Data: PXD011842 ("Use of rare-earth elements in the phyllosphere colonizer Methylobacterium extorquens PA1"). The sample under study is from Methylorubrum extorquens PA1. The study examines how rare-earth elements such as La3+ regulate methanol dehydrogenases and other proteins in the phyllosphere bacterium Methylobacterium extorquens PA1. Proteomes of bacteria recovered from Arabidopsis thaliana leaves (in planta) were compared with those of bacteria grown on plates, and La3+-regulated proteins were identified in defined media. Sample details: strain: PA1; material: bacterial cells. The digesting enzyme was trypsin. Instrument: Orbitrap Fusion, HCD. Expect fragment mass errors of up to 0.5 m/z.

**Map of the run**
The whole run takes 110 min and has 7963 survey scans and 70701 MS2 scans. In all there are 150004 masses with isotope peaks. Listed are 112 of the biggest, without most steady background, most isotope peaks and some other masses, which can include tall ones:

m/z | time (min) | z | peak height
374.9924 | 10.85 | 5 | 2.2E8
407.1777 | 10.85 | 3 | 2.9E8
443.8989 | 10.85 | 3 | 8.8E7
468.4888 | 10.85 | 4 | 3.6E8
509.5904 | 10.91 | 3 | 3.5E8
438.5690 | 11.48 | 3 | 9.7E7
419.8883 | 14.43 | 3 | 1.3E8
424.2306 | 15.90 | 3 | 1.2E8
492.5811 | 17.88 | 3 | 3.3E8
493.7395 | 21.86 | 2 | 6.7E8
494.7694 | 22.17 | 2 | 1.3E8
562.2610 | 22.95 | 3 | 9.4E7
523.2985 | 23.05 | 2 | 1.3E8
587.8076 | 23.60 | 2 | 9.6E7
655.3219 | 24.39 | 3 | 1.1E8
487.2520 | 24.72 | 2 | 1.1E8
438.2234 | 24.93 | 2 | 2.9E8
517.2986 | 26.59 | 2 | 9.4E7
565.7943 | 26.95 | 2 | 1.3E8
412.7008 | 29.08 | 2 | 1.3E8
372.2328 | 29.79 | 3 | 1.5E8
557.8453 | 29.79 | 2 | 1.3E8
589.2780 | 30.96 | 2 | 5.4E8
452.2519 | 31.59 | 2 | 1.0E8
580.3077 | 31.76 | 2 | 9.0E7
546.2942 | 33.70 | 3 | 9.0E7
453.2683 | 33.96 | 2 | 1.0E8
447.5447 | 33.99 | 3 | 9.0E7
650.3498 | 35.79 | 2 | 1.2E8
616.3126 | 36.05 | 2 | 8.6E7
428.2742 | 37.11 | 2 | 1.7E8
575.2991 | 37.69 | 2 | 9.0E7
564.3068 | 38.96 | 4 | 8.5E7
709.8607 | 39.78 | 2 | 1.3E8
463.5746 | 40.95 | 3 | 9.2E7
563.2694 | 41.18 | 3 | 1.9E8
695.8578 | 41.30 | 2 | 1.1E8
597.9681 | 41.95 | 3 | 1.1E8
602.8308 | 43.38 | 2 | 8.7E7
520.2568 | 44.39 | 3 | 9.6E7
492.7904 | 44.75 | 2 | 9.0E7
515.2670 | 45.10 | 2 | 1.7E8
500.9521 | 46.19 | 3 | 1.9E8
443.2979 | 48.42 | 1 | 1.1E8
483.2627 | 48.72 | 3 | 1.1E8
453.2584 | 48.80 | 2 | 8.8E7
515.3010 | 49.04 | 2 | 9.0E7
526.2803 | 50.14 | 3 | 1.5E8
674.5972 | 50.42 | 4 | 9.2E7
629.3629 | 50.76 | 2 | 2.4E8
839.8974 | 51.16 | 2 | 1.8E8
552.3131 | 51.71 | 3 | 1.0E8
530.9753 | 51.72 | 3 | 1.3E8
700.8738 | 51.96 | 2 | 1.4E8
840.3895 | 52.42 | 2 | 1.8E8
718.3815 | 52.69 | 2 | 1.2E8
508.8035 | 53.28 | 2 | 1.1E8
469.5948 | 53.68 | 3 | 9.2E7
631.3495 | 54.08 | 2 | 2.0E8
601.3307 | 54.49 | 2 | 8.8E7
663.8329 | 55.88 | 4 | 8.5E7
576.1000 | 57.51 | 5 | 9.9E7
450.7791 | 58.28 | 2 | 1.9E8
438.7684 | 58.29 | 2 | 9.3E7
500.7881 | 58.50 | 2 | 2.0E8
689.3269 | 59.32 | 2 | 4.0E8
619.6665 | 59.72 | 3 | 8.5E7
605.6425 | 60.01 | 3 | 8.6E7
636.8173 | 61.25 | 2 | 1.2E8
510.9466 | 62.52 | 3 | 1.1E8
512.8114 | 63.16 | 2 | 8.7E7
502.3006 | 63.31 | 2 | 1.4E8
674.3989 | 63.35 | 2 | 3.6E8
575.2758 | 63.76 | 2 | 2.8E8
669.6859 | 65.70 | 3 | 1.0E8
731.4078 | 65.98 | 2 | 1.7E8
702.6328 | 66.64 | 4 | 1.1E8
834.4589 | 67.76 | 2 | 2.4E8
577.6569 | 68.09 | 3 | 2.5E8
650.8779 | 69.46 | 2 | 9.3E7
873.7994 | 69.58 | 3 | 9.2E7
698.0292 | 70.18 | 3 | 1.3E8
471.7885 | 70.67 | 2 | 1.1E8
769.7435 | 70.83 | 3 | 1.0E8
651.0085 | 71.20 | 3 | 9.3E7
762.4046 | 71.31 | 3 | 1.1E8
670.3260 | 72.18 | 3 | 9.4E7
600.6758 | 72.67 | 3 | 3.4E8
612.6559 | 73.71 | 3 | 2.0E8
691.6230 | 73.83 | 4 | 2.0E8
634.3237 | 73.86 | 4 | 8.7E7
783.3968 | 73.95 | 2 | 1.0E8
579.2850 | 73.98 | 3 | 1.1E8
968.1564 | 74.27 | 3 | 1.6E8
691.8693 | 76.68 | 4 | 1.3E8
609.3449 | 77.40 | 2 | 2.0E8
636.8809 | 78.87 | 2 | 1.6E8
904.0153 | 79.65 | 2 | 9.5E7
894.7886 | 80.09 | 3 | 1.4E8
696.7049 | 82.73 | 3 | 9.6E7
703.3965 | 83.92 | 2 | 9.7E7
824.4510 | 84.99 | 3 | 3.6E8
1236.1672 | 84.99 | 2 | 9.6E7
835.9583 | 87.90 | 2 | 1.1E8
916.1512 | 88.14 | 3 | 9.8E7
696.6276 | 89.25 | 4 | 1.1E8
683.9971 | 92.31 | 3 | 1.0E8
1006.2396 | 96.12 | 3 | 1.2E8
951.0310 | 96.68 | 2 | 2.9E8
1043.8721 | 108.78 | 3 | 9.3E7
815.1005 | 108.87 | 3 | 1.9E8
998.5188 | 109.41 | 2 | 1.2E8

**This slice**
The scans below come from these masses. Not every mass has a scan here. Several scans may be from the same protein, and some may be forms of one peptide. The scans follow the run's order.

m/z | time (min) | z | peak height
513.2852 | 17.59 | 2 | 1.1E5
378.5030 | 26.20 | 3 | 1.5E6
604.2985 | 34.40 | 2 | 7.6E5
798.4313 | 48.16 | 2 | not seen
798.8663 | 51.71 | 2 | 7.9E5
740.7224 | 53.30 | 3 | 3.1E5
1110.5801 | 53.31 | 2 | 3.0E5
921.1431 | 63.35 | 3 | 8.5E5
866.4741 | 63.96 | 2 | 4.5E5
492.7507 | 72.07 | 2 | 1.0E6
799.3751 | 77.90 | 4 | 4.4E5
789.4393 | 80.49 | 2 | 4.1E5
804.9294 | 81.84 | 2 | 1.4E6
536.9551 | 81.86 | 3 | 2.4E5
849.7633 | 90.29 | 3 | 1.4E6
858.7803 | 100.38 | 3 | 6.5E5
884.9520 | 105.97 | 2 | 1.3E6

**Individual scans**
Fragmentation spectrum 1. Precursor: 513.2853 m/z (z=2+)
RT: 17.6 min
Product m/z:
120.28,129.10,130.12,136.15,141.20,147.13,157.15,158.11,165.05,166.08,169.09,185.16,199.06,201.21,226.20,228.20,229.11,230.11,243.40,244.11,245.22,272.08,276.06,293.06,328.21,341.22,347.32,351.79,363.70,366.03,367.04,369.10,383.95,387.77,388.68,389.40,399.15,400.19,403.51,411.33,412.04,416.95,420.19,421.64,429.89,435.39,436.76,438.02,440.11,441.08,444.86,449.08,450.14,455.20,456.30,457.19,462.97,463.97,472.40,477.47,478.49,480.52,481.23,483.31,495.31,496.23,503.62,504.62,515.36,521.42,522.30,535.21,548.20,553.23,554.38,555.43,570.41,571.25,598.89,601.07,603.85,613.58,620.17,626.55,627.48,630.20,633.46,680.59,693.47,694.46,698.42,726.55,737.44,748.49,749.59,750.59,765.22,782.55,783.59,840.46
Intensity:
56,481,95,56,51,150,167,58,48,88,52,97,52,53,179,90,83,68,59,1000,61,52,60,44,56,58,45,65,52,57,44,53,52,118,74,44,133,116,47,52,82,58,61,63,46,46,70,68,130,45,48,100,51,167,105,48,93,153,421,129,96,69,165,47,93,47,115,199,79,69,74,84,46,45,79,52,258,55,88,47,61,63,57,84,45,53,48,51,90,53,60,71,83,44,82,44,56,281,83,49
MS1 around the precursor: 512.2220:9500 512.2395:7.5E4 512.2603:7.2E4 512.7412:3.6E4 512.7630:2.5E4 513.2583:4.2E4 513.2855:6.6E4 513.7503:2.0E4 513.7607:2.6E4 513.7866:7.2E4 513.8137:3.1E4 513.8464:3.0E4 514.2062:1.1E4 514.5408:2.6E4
Peak assignments: 147.13: y1, 244.11: y2, 698.42: y6, 328.21: b3, 782.55: b7, 129.10: y1-H2O, 226.20: y2-H2O, 201.21: a2, 456.30: y4 or b4, 570.41: b5 or y5, 504.62: prec-H2O++, 783.59: b7 iso1
Assignment: IDVKNPDPK
Confidence in the match: very high
Source protein: DUF2147 domain-containing protein (BK022_00685, A0A1S1P976, Methylorubrum extorquens)

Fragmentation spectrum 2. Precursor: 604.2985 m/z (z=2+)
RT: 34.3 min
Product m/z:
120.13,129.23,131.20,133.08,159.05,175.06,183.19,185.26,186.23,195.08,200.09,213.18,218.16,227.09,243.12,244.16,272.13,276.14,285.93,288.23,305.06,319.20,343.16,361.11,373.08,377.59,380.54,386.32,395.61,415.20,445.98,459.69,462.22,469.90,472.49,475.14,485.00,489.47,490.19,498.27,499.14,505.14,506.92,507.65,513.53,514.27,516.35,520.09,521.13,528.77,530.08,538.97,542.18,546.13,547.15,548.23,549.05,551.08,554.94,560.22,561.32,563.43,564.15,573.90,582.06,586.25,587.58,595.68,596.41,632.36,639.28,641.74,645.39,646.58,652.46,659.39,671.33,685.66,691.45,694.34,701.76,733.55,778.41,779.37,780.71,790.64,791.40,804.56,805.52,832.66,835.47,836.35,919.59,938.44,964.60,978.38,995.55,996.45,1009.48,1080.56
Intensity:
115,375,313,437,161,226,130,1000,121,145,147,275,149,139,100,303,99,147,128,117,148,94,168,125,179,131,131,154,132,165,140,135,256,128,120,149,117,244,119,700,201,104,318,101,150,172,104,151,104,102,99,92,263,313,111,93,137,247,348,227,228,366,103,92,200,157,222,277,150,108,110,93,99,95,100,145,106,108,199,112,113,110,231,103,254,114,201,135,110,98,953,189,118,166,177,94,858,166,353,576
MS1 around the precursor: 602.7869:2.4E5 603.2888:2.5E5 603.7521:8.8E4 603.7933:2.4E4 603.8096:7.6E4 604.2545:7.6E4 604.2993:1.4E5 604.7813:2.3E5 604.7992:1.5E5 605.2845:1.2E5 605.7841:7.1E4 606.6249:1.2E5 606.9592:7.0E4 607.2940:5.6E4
Peak assignments: 175.06: y1, 276.14: y2, 462.22: y3, 563.43: y4, 691.45: y5, 778.41: y6, 835.47: y7, 995.55: y8, 498.27: y8++, 554.94: y9++, 213.18: b2, 645.39: b6, 195.08: b2-H2O, 185.26: a2, 159.05: imm W, 779.37: y6 iso1, 836.35: y7 iso1, 996.45: y8 iso1
Assignment: VLC(cam)GSQTWTR
Confidence in the match: very high
Source protein: DUF2147 domain-containing protein (BK022_00685, A0A1S1P976, Methylorubrum extorquens)

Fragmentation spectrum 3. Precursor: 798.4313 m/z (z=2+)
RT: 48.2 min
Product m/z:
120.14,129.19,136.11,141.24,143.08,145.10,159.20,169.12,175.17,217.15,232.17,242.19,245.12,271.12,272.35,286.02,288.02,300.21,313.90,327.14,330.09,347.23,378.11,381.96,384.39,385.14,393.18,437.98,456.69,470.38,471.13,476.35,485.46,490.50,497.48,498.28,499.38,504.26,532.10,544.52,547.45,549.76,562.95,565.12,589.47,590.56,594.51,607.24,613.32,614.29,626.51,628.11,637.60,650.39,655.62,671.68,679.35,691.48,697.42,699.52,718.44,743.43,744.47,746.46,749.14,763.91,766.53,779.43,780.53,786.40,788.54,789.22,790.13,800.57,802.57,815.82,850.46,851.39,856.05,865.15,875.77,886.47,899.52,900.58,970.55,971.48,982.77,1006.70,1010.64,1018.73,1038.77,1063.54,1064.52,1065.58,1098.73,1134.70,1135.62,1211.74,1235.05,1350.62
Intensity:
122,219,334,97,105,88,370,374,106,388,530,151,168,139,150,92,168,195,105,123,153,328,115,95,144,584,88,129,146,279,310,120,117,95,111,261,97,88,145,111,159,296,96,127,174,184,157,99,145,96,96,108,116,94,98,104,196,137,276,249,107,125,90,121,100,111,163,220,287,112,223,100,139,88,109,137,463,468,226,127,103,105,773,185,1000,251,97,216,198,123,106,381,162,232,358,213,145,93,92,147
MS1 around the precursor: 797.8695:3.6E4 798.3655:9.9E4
Peak assignments: 175.17: y1, 272.35: y2, 471.13: y5, 899.52: y9, 970.55: y10, 1098.73: y11, 1211.74: y12, 699.52: y13++, 749.14: y14++, 385.14: b3, 498.28: b4, 626.51: b5, 697.42: b6, 1010.64: b9, 679.35: b6-H2O, 470.38: a4, 159.20: imm W, 499.38: b4 iso1, 900.58: y9 iso1, 971.48: y10 iso1
Assignment: VVWLKAPTDDAGAPR
Confidence in the match: very high
Source protein: DUF2147 domain-containing protein (BK022_00685, A0A1S1P976, Methylorubrum extorquens)

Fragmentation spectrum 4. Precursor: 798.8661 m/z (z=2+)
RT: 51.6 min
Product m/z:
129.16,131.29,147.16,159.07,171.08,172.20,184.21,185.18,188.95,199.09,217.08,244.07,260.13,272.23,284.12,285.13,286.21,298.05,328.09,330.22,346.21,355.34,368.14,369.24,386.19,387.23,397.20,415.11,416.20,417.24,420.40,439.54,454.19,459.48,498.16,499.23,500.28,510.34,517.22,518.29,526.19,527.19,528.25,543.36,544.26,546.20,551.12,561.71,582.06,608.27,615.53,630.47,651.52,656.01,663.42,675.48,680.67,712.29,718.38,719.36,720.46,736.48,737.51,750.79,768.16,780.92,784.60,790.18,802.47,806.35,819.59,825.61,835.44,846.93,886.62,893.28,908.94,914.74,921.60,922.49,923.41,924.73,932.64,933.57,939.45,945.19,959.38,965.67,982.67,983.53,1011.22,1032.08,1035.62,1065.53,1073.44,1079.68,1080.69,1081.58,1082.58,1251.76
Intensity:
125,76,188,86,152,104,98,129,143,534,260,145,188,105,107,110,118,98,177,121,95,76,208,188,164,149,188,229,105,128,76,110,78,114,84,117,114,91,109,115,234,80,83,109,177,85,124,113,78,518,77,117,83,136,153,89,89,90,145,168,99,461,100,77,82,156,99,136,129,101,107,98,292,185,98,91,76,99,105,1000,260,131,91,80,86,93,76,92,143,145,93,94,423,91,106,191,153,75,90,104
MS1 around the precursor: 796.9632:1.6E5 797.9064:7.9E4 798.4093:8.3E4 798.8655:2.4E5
Peak assignments: 147.16: y1, 260.13: y2, 608.27: y5, 736.48: y6, 835.44: y7, 922.49: y8, 1035.62: y9, 518.29: y9++, 1251.76: y11, 217.08: b2, 346.21: b3, 129.16: y1-H2O, 718.38: y6-H2O, 719.36: y6-NH3, 199.09: b2-H2O, 328.09: b3-H2O, 415.11: b4-H2O, 544.26: b5-H2O, 790.18: prec-H2O++, 720.46: y6-NH3 iso1, 737.51: y6 iso1, 923.41: y8 iso1
Assignment: ESESELSVQGC(cam)MLK
Confidence in the match: very high
Source protein: DUF2147 domain-containing protein (BK022_00685, A0A1S1P976, Methylorubrum extorquens)

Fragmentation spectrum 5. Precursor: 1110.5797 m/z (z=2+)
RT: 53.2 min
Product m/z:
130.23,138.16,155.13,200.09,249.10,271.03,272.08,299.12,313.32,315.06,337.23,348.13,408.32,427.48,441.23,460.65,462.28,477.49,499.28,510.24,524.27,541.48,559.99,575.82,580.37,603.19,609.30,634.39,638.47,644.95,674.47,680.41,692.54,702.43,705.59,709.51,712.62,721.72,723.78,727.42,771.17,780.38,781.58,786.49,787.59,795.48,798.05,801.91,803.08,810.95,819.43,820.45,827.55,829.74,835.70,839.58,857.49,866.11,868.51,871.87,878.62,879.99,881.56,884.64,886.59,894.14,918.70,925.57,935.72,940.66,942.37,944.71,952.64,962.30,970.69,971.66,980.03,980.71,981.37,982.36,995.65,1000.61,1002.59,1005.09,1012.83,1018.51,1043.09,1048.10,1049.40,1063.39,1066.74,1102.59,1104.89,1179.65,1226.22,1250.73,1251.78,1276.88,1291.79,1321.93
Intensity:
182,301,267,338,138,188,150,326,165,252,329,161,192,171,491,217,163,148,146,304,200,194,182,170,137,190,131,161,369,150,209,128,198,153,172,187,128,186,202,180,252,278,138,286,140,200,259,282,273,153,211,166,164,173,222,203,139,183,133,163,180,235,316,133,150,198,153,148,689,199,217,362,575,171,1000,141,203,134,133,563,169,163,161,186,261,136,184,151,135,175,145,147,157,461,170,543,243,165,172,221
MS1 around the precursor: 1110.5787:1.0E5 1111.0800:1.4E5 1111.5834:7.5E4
Peak assignments: 462.28: y5, 634.39: y7, 200.09: b3, 299.12: b4, 510.24: b6, 1179.65: b12, 1250.73: b13, 944.71: b20++, 819.43: b9-NH3, 1251.78: b13 iso1
Assignment: AGAVPNTKPETIAPPAAATEAATA
Confidence in the match: very high
Source protein: Polysaccharide biosynthesis protein (KEC54_11645, A0A2N9AT10, Methylorubrum extorquens)

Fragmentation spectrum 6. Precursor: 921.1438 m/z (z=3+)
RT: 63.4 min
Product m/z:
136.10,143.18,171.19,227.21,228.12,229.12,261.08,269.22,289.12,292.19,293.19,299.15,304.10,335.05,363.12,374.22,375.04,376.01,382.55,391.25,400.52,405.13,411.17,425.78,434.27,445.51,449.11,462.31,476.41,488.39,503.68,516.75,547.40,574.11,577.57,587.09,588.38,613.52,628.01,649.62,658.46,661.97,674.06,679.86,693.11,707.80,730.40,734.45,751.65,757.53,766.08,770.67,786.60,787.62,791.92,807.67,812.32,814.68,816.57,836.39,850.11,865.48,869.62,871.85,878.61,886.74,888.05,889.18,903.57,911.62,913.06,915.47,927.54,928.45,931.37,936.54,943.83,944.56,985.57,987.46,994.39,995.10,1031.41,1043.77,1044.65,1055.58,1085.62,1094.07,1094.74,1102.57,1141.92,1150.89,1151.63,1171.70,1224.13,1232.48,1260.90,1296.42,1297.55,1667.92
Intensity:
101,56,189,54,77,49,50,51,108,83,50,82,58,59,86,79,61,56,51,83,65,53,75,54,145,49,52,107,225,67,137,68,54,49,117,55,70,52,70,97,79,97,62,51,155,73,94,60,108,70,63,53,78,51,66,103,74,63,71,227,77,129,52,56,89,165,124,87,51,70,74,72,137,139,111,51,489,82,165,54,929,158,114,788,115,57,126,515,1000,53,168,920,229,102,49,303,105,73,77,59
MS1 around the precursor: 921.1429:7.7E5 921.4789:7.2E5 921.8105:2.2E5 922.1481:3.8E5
Peak assignments: 374.22: y4, 1171.70: y12, 807.67: y16++, 836.39: y17++, 886.74: y18++, 943.83: y19++, 994.39: y20++, 1043.77: y21++, 1094.07: y22++, 1150.89: y23++, 1232.48: y24++, 1260.90: y25++, 1296.42: y26++, 171.19: b2, 299.15: b4, 462.31: b5, 143.18: a2, 434.27: a5, 136.10: imm Y
Assignment: VAAGYLTVTNTGTEPDRLTGGAIEAAGR
Confidence in the match: very high
Source protein: Copper chaperone PCu(A)C (BK022_06580, A0A1S1P7X9, Methylorubrum extorquens)

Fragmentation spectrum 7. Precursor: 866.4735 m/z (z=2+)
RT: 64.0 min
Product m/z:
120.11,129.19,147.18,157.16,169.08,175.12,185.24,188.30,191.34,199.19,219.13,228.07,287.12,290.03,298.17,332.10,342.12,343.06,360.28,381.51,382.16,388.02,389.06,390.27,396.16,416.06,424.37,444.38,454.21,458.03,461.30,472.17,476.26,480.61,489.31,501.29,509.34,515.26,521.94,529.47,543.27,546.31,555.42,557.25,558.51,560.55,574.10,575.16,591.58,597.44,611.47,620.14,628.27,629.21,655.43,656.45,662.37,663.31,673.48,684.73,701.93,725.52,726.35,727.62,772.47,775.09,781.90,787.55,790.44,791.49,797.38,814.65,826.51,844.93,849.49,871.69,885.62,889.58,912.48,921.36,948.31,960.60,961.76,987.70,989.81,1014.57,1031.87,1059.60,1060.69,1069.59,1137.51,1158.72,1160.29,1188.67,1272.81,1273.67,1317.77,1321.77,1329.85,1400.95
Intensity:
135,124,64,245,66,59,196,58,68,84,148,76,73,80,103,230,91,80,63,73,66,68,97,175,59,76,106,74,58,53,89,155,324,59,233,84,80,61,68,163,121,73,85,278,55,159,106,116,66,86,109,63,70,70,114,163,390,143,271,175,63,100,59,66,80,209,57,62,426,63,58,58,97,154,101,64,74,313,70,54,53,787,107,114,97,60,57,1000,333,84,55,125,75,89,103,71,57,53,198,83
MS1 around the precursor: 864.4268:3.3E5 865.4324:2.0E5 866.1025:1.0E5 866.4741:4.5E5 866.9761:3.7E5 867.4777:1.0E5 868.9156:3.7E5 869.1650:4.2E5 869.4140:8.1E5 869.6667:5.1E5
Peak assignments: 175.12: y1, 476.26: y4, 662.37: y6, 790.44: y7, 889.58: y8, 960.60: y9, 1059.60: y10, 1158.72: y11, 1272.81: y12, 1329.85: y13, 1400.95: y14, 185.24: b2, 673.48: b7, 557.25: b6-NH3, 655.43: b7-H2O, 826.51: b9-NH3, 546.31: a6, 157.16: a2 or y1-H2O, 656.45: b7-NH3 or y13-H2O++, 120.11: imm F, 663.31: y6 iso1, 791.49: y7 iso1, 961.76: y9 iso1, 1060.69: y10 iso1, 1273.67: y12 iso1
Assignment: AIFAGNVVAVQGESTIR
Confidence in the match: very high
Source protein: Organic solvent tolerance protein OstA (KEC54_14165, A0AAX3WAX1, Methylorubrum extorquens)

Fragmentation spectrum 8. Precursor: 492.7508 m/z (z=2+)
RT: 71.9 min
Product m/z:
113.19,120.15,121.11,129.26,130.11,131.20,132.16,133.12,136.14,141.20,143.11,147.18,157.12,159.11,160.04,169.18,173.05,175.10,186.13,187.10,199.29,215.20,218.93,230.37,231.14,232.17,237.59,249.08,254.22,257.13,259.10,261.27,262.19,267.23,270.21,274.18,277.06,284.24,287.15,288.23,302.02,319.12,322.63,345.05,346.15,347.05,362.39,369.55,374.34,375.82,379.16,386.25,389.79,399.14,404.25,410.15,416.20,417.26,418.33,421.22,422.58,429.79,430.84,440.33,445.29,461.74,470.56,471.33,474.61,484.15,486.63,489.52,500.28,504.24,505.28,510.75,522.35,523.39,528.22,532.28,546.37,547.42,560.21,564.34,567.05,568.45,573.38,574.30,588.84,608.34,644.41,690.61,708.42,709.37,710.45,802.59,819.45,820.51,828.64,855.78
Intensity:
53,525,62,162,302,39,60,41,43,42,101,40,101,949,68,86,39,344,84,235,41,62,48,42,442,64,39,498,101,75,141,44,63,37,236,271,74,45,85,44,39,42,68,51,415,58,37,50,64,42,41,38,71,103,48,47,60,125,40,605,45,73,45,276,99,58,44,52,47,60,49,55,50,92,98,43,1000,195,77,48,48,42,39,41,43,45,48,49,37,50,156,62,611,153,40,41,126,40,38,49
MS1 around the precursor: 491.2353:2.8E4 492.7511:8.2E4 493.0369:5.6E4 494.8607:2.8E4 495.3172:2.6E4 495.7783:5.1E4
Peak assignments: 175.10: y1, 274.18: y2, 421.22: y3, 522.35: y4, 708.42: y5, 277.06: b2, 157.12: y1-H2O, 257.13: y2-NH3, 404.25: y3-NH3, 504.24: y4-H2O, 505.28: y4-NH3, 259.10: b2-H2O, 445.29: b3-H2O, 249.08: a2, 120.15: imm F, 159.11: imm W, 523.39: y4 iso1, 709.37: y5 iso1
Assignment: EFWTFVR
Confidence in the match: very high
Source protein: Tim44-like domain-containing protein (TK0001_3621, A0A2N9ASD9, Methylorubrum extorquens)

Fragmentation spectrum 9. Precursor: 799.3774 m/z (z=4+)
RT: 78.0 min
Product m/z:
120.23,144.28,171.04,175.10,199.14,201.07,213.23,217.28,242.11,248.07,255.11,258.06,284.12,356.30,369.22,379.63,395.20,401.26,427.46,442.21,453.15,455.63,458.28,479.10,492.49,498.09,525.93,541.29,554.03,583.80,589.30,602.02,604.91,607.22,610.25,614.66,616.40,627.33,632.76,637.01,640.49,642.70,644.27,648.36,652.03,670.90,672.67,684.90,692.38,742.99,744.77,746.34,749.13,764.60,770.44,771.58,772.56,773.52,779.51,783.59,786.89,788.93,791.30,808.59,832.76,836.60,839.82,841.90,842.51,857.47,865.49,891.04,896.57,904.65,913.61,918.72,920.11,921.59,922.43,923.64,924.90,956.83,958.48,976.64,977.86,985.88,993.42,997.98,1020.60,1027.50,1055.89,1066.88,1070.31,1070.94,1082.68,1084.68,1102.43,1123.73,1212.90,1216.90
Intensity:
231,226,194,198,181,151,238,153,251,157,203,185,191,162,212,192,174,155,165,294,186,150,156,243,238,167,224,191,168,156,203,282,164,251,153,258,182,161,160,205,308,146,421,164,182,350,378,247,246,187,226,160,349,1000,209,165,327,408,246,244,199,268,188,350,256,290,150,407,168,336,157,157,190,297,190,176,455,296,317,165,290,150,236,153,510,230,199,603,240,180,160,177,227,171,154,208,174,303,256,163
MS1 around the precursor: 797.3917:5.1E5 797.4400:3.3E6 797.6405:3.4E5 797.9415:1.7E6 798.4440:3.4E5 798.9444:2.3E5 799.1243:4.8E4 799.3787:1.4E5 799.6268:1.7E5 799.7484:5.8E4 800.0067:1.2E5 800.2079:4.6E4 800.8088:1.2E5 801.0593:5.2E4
Peak assignments: -
Assignment: none found

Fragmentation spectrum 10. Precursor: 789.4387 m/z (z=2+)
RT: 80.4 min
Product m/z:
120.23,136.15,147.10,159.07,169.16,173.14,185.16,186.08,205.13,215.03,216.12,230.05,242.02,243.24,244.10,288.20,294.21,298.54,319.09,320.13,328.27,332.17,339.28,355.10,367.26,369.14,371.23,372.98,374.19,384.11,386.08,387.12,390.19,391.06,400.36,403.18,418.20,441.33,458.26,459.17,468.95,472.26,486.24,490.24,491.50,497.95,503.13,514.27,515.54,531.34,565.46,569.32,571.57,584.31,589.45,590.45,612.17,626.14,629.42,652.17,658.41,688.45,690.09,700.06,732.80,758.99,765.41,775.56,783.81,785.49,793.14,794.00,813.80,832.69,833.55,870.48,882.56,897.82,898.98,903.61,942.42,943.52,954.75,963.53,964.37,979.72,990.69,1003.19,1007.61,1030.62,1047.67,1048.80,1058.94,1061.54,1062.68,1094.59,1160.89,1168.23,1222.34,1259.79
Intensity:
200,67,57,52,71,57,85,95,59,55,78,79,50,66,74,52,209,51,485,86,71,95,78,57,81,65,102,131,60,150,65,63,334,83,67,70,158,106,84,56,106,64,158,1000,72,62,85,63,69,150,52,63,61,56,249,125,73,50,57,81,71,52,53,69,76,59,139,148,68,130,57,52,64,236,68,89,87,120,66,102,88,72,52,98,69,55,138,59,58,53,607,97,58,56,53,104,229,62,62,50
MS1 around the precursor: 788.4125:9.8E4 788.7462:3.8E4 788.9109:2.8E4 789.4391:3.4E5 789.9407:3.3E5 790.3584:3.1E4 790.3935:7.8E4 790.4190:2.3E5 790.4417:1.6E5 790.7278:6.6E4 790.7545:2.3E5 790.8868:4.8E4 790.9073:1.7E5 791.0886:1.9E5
Peak assignments: 147.10: y1, 294.21: y2, 490.24: y4, 589.45: y5, 688.45: y6, 775.56: y7, 832.69: y8, 903.61: y9, 990.69: y10, 1047.67: y11, 1160.89: y12, 1259.79: y13, 205.13: b2, 319.09: b3, 418.20: b4, 531.34: b5, 1030.62: y11-NH3, 400.36: b4-H2O, 514.27: b5-NH3, 658.41: b7-NH3, 785.49: b9-H2O, 590.45: y5 iso1, 833.55: y8 iso1, 1048.80: y11 iso1
Assignment: FGNVLGSAGSVVPVFK
Confidence in the match: very high
Source protein: Polysaccharide biosynthesis protein (KEC54_11645, A0A2N9AT10, Methylorubrum extorquens)

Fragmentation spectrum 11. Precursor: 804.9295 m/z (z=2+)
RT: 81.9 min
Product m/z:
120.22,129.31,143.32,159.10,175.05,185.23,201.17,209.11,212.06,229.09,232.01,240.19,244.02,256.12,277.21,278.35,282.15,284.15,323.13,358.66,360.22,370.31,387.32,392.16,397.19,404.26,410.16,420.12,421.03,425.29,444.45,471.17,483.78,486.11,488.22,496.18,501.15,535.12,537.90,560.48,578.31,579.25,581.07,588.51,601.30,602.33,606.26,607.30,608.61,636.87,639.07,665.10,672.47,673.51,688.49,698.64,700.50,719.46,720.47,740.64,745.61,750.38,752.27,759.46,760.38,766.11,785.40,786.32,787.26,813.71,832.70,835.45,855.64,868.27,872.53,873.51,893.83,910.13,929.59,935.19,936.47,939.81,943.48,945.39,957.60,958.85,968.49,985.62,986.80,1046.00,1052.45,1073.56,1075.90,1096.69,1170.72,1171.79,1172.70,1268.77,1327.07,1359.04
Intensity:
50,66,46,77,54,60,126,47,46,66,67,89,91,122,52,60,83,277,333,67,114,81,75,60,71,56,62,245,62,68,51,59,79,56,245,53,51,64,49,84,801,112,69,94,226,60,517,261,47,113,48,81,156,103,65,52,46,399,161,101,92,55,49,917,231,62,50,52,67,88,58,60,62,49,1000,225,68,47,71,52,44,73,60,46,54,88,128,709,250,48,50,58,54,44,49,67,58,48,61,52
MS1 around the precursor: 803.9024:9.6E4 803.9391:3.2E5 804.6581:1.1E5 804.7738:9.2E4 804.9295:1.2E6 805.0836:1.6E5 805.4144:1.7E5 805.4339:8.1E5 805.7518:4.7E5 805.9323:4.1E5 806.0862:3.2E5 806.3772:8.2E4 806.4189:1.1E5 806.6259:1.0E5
Peak assignments: 175.05: y1, 360.22: y3, 488.22: y4, 601.30: y5, 672.47: y6, 759.46: y7, 872.53: y8, 985.62: y9, 1171.79: y10, 1268.77: y11, 740.64: y14++, 284.15: b3, 471.17: y4-NH3, 968.49: y9-NH3, 209.11: b2-H2O, 323.13: b4-H2O, 420.12: b5-H2O, 606.26: b6-H2O, 719.46: b7-H2O, 256.12: a3, 410.16: a5, 159.10: imm W, 421.03: b5-H2O iso1, 602.33: y5 iso1, 607.30: b6-H2O iso1, 720.47: b7-H2O iso1, 760.38: y7 iso1, 873.51: y8 iso1, 986.80: y9 iso1, 1172.70: y10 iso1
Assignment: EPGGPWLLSAIQQGR
Confidence in the match: very high
Source protein: Tim44-like domain-containing protein (TK0001_3621, A0A2N9ASD9, Methylorubrum extorquens)

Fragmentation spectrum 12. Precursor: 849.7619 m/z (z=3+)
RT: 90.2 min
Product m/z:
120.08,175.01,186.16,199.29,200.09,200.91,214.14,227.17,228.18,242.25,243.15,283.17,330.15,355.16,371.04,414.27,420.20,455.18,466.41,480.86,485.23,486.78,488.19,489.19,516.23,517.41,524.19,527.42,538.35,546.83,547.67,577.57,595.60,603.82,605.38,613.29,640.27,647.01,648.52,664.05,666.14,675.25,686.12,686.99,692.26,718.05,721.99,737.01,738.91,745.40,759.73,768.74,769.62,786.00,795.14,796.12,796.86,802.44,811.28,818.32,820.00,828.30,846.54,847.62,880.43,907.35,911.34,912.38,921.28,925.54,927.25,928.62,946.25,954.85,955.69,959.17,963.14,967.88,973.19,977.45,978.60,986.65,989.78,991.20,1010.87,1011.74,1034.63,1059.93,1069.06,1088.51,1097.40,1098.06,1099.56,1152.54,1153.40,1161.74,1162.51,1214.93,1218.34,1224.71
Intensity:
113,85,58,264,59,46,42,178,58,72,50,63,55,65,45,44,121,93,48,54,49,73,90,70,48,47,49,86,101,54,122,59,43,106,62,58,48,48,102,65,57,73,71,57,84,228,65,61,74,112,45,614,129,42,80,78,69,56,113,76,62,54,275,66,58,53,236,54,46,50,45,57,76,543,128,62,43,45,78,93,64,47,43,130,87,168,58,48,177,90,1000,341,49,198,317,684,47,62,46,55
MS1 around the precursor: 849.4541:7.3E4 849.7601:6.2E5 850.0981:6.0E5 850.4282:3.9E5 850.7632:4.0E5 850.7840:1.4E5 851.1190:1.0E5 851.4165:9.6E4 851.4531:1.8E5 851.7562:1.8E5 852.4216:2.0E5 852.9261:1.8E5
Peak assignments: 175.01: y1, 648.52: y6, 718.05: y13++, 811.28: y14++, 846.54: y15++, 911.34: y16++, 954.85: y17++, 1010.87: y18++, 1097.40: y20++, 227.17: b2, 355.16: b3, 527.42: b5, 199.29: a2, 1088.51: y20-NH3++ or y20-H2O++, 1152.54: y21-NH3++ or y21-H2O++, 120.08: imm F
Assignment: LLQGDLSEAWREGPAEFATVAMR
Confidence in the match: very high
Source protein: Tim44-like domain-containing protein (TK0001_3621, A0A2N9ASD9, Methylorubrum extorquens)

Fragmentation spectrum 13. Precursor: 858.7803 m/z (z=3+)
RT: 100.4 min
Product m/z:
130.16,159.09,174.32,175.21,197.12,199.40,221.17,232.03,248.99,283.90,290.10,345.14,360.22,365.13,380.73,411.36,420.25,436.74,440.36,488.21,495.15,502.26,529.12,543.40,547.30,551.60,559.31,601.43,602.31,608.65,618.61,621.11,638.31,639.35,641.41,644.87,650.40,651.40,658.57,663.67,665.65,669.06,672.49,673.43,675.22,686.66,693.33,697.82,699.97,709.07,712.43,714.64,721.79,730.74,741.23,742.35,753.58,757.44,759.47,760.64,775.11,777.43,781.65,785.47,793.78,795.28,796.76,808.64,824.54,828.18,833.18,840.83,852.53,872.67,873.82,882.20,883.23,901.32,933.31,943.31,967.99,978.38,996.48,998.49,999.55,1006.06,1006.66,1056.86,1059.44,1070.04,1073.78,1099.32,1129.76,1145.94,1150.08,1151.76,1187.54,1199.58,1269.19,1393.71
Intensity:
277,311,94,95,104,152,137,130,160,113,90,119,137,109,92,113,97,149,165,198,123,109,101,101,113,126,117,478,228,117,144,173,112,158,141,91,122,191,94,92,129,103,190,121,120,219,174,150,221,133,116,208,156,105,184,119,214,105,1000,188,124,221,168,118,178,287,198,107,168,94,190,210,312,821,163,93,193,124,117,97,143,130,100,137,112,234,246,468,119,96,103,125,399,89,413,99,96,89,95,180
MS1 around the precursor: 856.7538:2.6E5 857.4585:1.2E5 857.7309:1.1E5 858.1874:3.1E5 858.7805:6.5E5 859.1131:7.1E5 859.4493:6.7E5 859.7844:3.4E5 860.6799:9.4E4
Compared with scan 11, the neutral mass is about 965.47 Da heavier. The peaks in common include that scan's y1, y3, y4, y5, y6, y7 and y8.
Peak assignments: 175.21: y1, 360.22: y3, 488.21: y4, 601.43: y5, 672.49: y6, 759.47: y7, 872.67: y8, 663.67: y12++, 883.23: y16++, 1006.06: y18++, 1056.86: y19++, 1150.08: y20++, 1099.32: b19-H2O++, 693.33: b5-H2O or b12-H2O++, 159.09: imm W, 602.31: y5 iso1, 760.64: y7 iso1, 873.82: y8 iso1
Assignment: EFWTFVREPGGPWLLSAIQQGR
Confidence in the match: very high
Source protein: Tim44-like domain-containing protein (TK0001_3621, A0A2N9ASD9, Methylorubrum extorquens)

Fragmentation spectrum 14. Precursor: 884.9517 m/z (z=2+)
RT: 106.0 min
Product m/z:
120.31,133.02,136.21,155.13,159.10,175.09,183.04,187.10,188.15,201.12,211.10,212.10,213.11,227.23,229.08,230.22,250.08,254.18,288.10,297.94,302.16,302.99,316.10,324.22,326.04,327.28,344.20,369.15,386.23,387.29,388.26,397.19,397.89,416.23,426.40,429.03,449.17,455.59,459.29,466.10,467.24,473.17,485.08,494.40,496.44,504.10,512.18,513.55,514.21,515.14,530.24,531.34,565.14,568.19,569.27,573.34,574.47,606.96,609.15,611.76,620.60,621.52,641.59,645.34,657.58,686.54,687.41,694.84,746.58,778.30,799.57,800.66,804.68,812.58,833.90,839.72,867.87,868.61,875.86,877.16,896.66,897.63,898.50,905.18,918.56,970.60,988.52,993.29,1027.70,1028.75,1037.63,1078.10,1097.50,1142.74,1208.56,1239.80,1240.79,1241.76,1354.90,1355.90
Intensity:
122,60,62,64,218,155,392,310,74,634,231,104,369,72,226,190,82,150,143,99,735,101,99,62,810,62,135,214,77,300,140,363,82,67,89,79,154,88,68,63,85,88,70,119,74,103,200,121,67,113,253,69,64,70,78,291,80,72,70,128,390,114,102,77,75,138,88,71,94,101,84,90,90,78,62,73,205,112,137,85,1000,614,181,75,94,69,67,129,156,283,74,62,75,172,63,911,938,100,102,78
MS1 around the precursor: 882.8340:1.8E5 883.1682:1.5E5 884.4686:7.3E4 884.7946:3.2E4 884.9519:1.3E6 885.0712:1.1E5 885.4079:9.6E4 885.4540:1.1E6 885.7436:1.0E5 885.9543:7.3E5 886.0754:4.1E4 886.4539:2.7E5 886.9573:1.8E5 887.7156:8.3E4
Peak assignments: 175.09: y1, 288.10: y2, 387.29: y3, 573.34: y4, 686.54: y5, 799.57: y6, 896.66: y7, 1027.70: y8, 1142.74: y9, 1239.80: y10, 620.60: y10++, 1354.90: y11, 229.08: b2, 344.20: b3, 530.24: b5, 970.60: b9, 369.15: y3-H2O, 211.10: b2-H2O, 326.04: b3-H2O, 397.19: b4-H2O, 512.18: b5-H2O, 609.15: b6-H2O, 201.12: a2, 316.10: a3, 875.86: prec-H2O++, 159.10: imm W, 531.34: b5 iso1, 574.47: y4 iso1, 897.63: y7 iso1, 1355.90: y11 iso1
Assignment: EVDADPDMPLLWVIR
Confidence in the match: very high
Source protein: (2Fe-2S)-binding protein (KEC54_04565, A0AAX3WJJ8, Methylorubrum extorquens)

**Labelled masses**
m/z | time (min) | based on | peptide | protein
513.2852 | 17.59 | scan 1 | IDVKNPDPK | DUF2147 domain-containing protein (A0A1S1P976)
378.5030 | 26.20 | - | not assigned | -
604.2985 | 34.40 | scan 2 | VLC(cam)GSQTWTR | DUF2147 domain-containing protein (A0A1S1P976)
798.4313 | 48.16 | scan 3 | VVWLKAPTDDAGAPR | DUF2147 domain-containing protein (A0A1S1P976)
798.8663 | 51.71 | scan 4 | ESESELSVQGC(cam)MLK | DUF2147 domain-containing protein (A0A1S1P976)
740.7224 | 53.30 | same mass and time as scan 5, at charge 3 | AGAVPNTKPETIAPPAAATEAATA | Polysaccharide biosynthesis protein (A0A2N9AT10)
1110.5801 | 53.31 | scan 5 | AGAVPNTKPETIAPPAAATEAATA | Polysaccharide biosynthesis protein (A0A2N9AT10)
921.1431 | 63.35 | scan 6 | VAAGYLTVTNTGTEPDRLTGGAIEAAGR | Copper chaperone PCu(A)C (A0A1S1P7X9)
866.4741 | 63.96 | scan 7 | AIFAGNVVAVQGESTIR | Organic solvent tolerance protein OstA (A0AAX3WAX1)
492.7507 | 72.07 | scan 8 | EFWTFVR | Tim44-like domain-containing protein (A0A2N9ASD9)
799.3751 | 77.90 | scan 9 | not assigned | -
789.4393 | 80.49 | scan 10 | FGNVLGSAGSVVPVFK | Polysaccharide biosynthesis protein (A0A2N9AT10)
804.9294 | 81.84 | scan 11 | EPGGPWLLSAIQQGR | Tim44-like domain-containing protein (A0A2N9ASD9)
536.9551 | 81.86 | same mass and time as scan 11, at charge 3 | EPGGPWLLSAIQQGR | Tim44-like domain-containing protein (A0A2N9ASD9)
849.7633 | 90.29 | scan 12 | LLQGDLSEAWREGPAEFATVAMR | Tim44-like domain-containing protein (A0A2N9ASD9)
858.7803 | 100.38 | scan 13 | EFWTFVREPGGPWLLSAIQQGR | Tim44-like domain-containing protein (A0A2N9ASD9)
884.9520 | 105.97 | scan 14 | EVDADPDMPLLWVIR | (2Fe-2S)-binding protein (A0AAX3WJJ8)

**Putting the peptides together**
- Scans 1, 2, 3 and 4: 4 peptides of DUF2147 domain-containing protein (BK022_00685, A0A1S1P976, Methylorubrum extorquens). These scans cover residues 52-75 and 117-140 of its 170 residues.
- Scans 5 and 10: 2 peptides of Polysaccharide biosynthesis protein (KEC54_11645, A0A2N9AT10, Methylorubrum extorquens). These scans cover residues 457-472 and 634-657 of its 657 residues.
- Scans 8, 11, 12 and 13: 4 peptides of Tim44-like domain-containing protein (TK0001_3621, A0A2N9ASD9, Methylorubrum extorquens). These scans cover residues 256-278 and 303-324 of its 324 residues.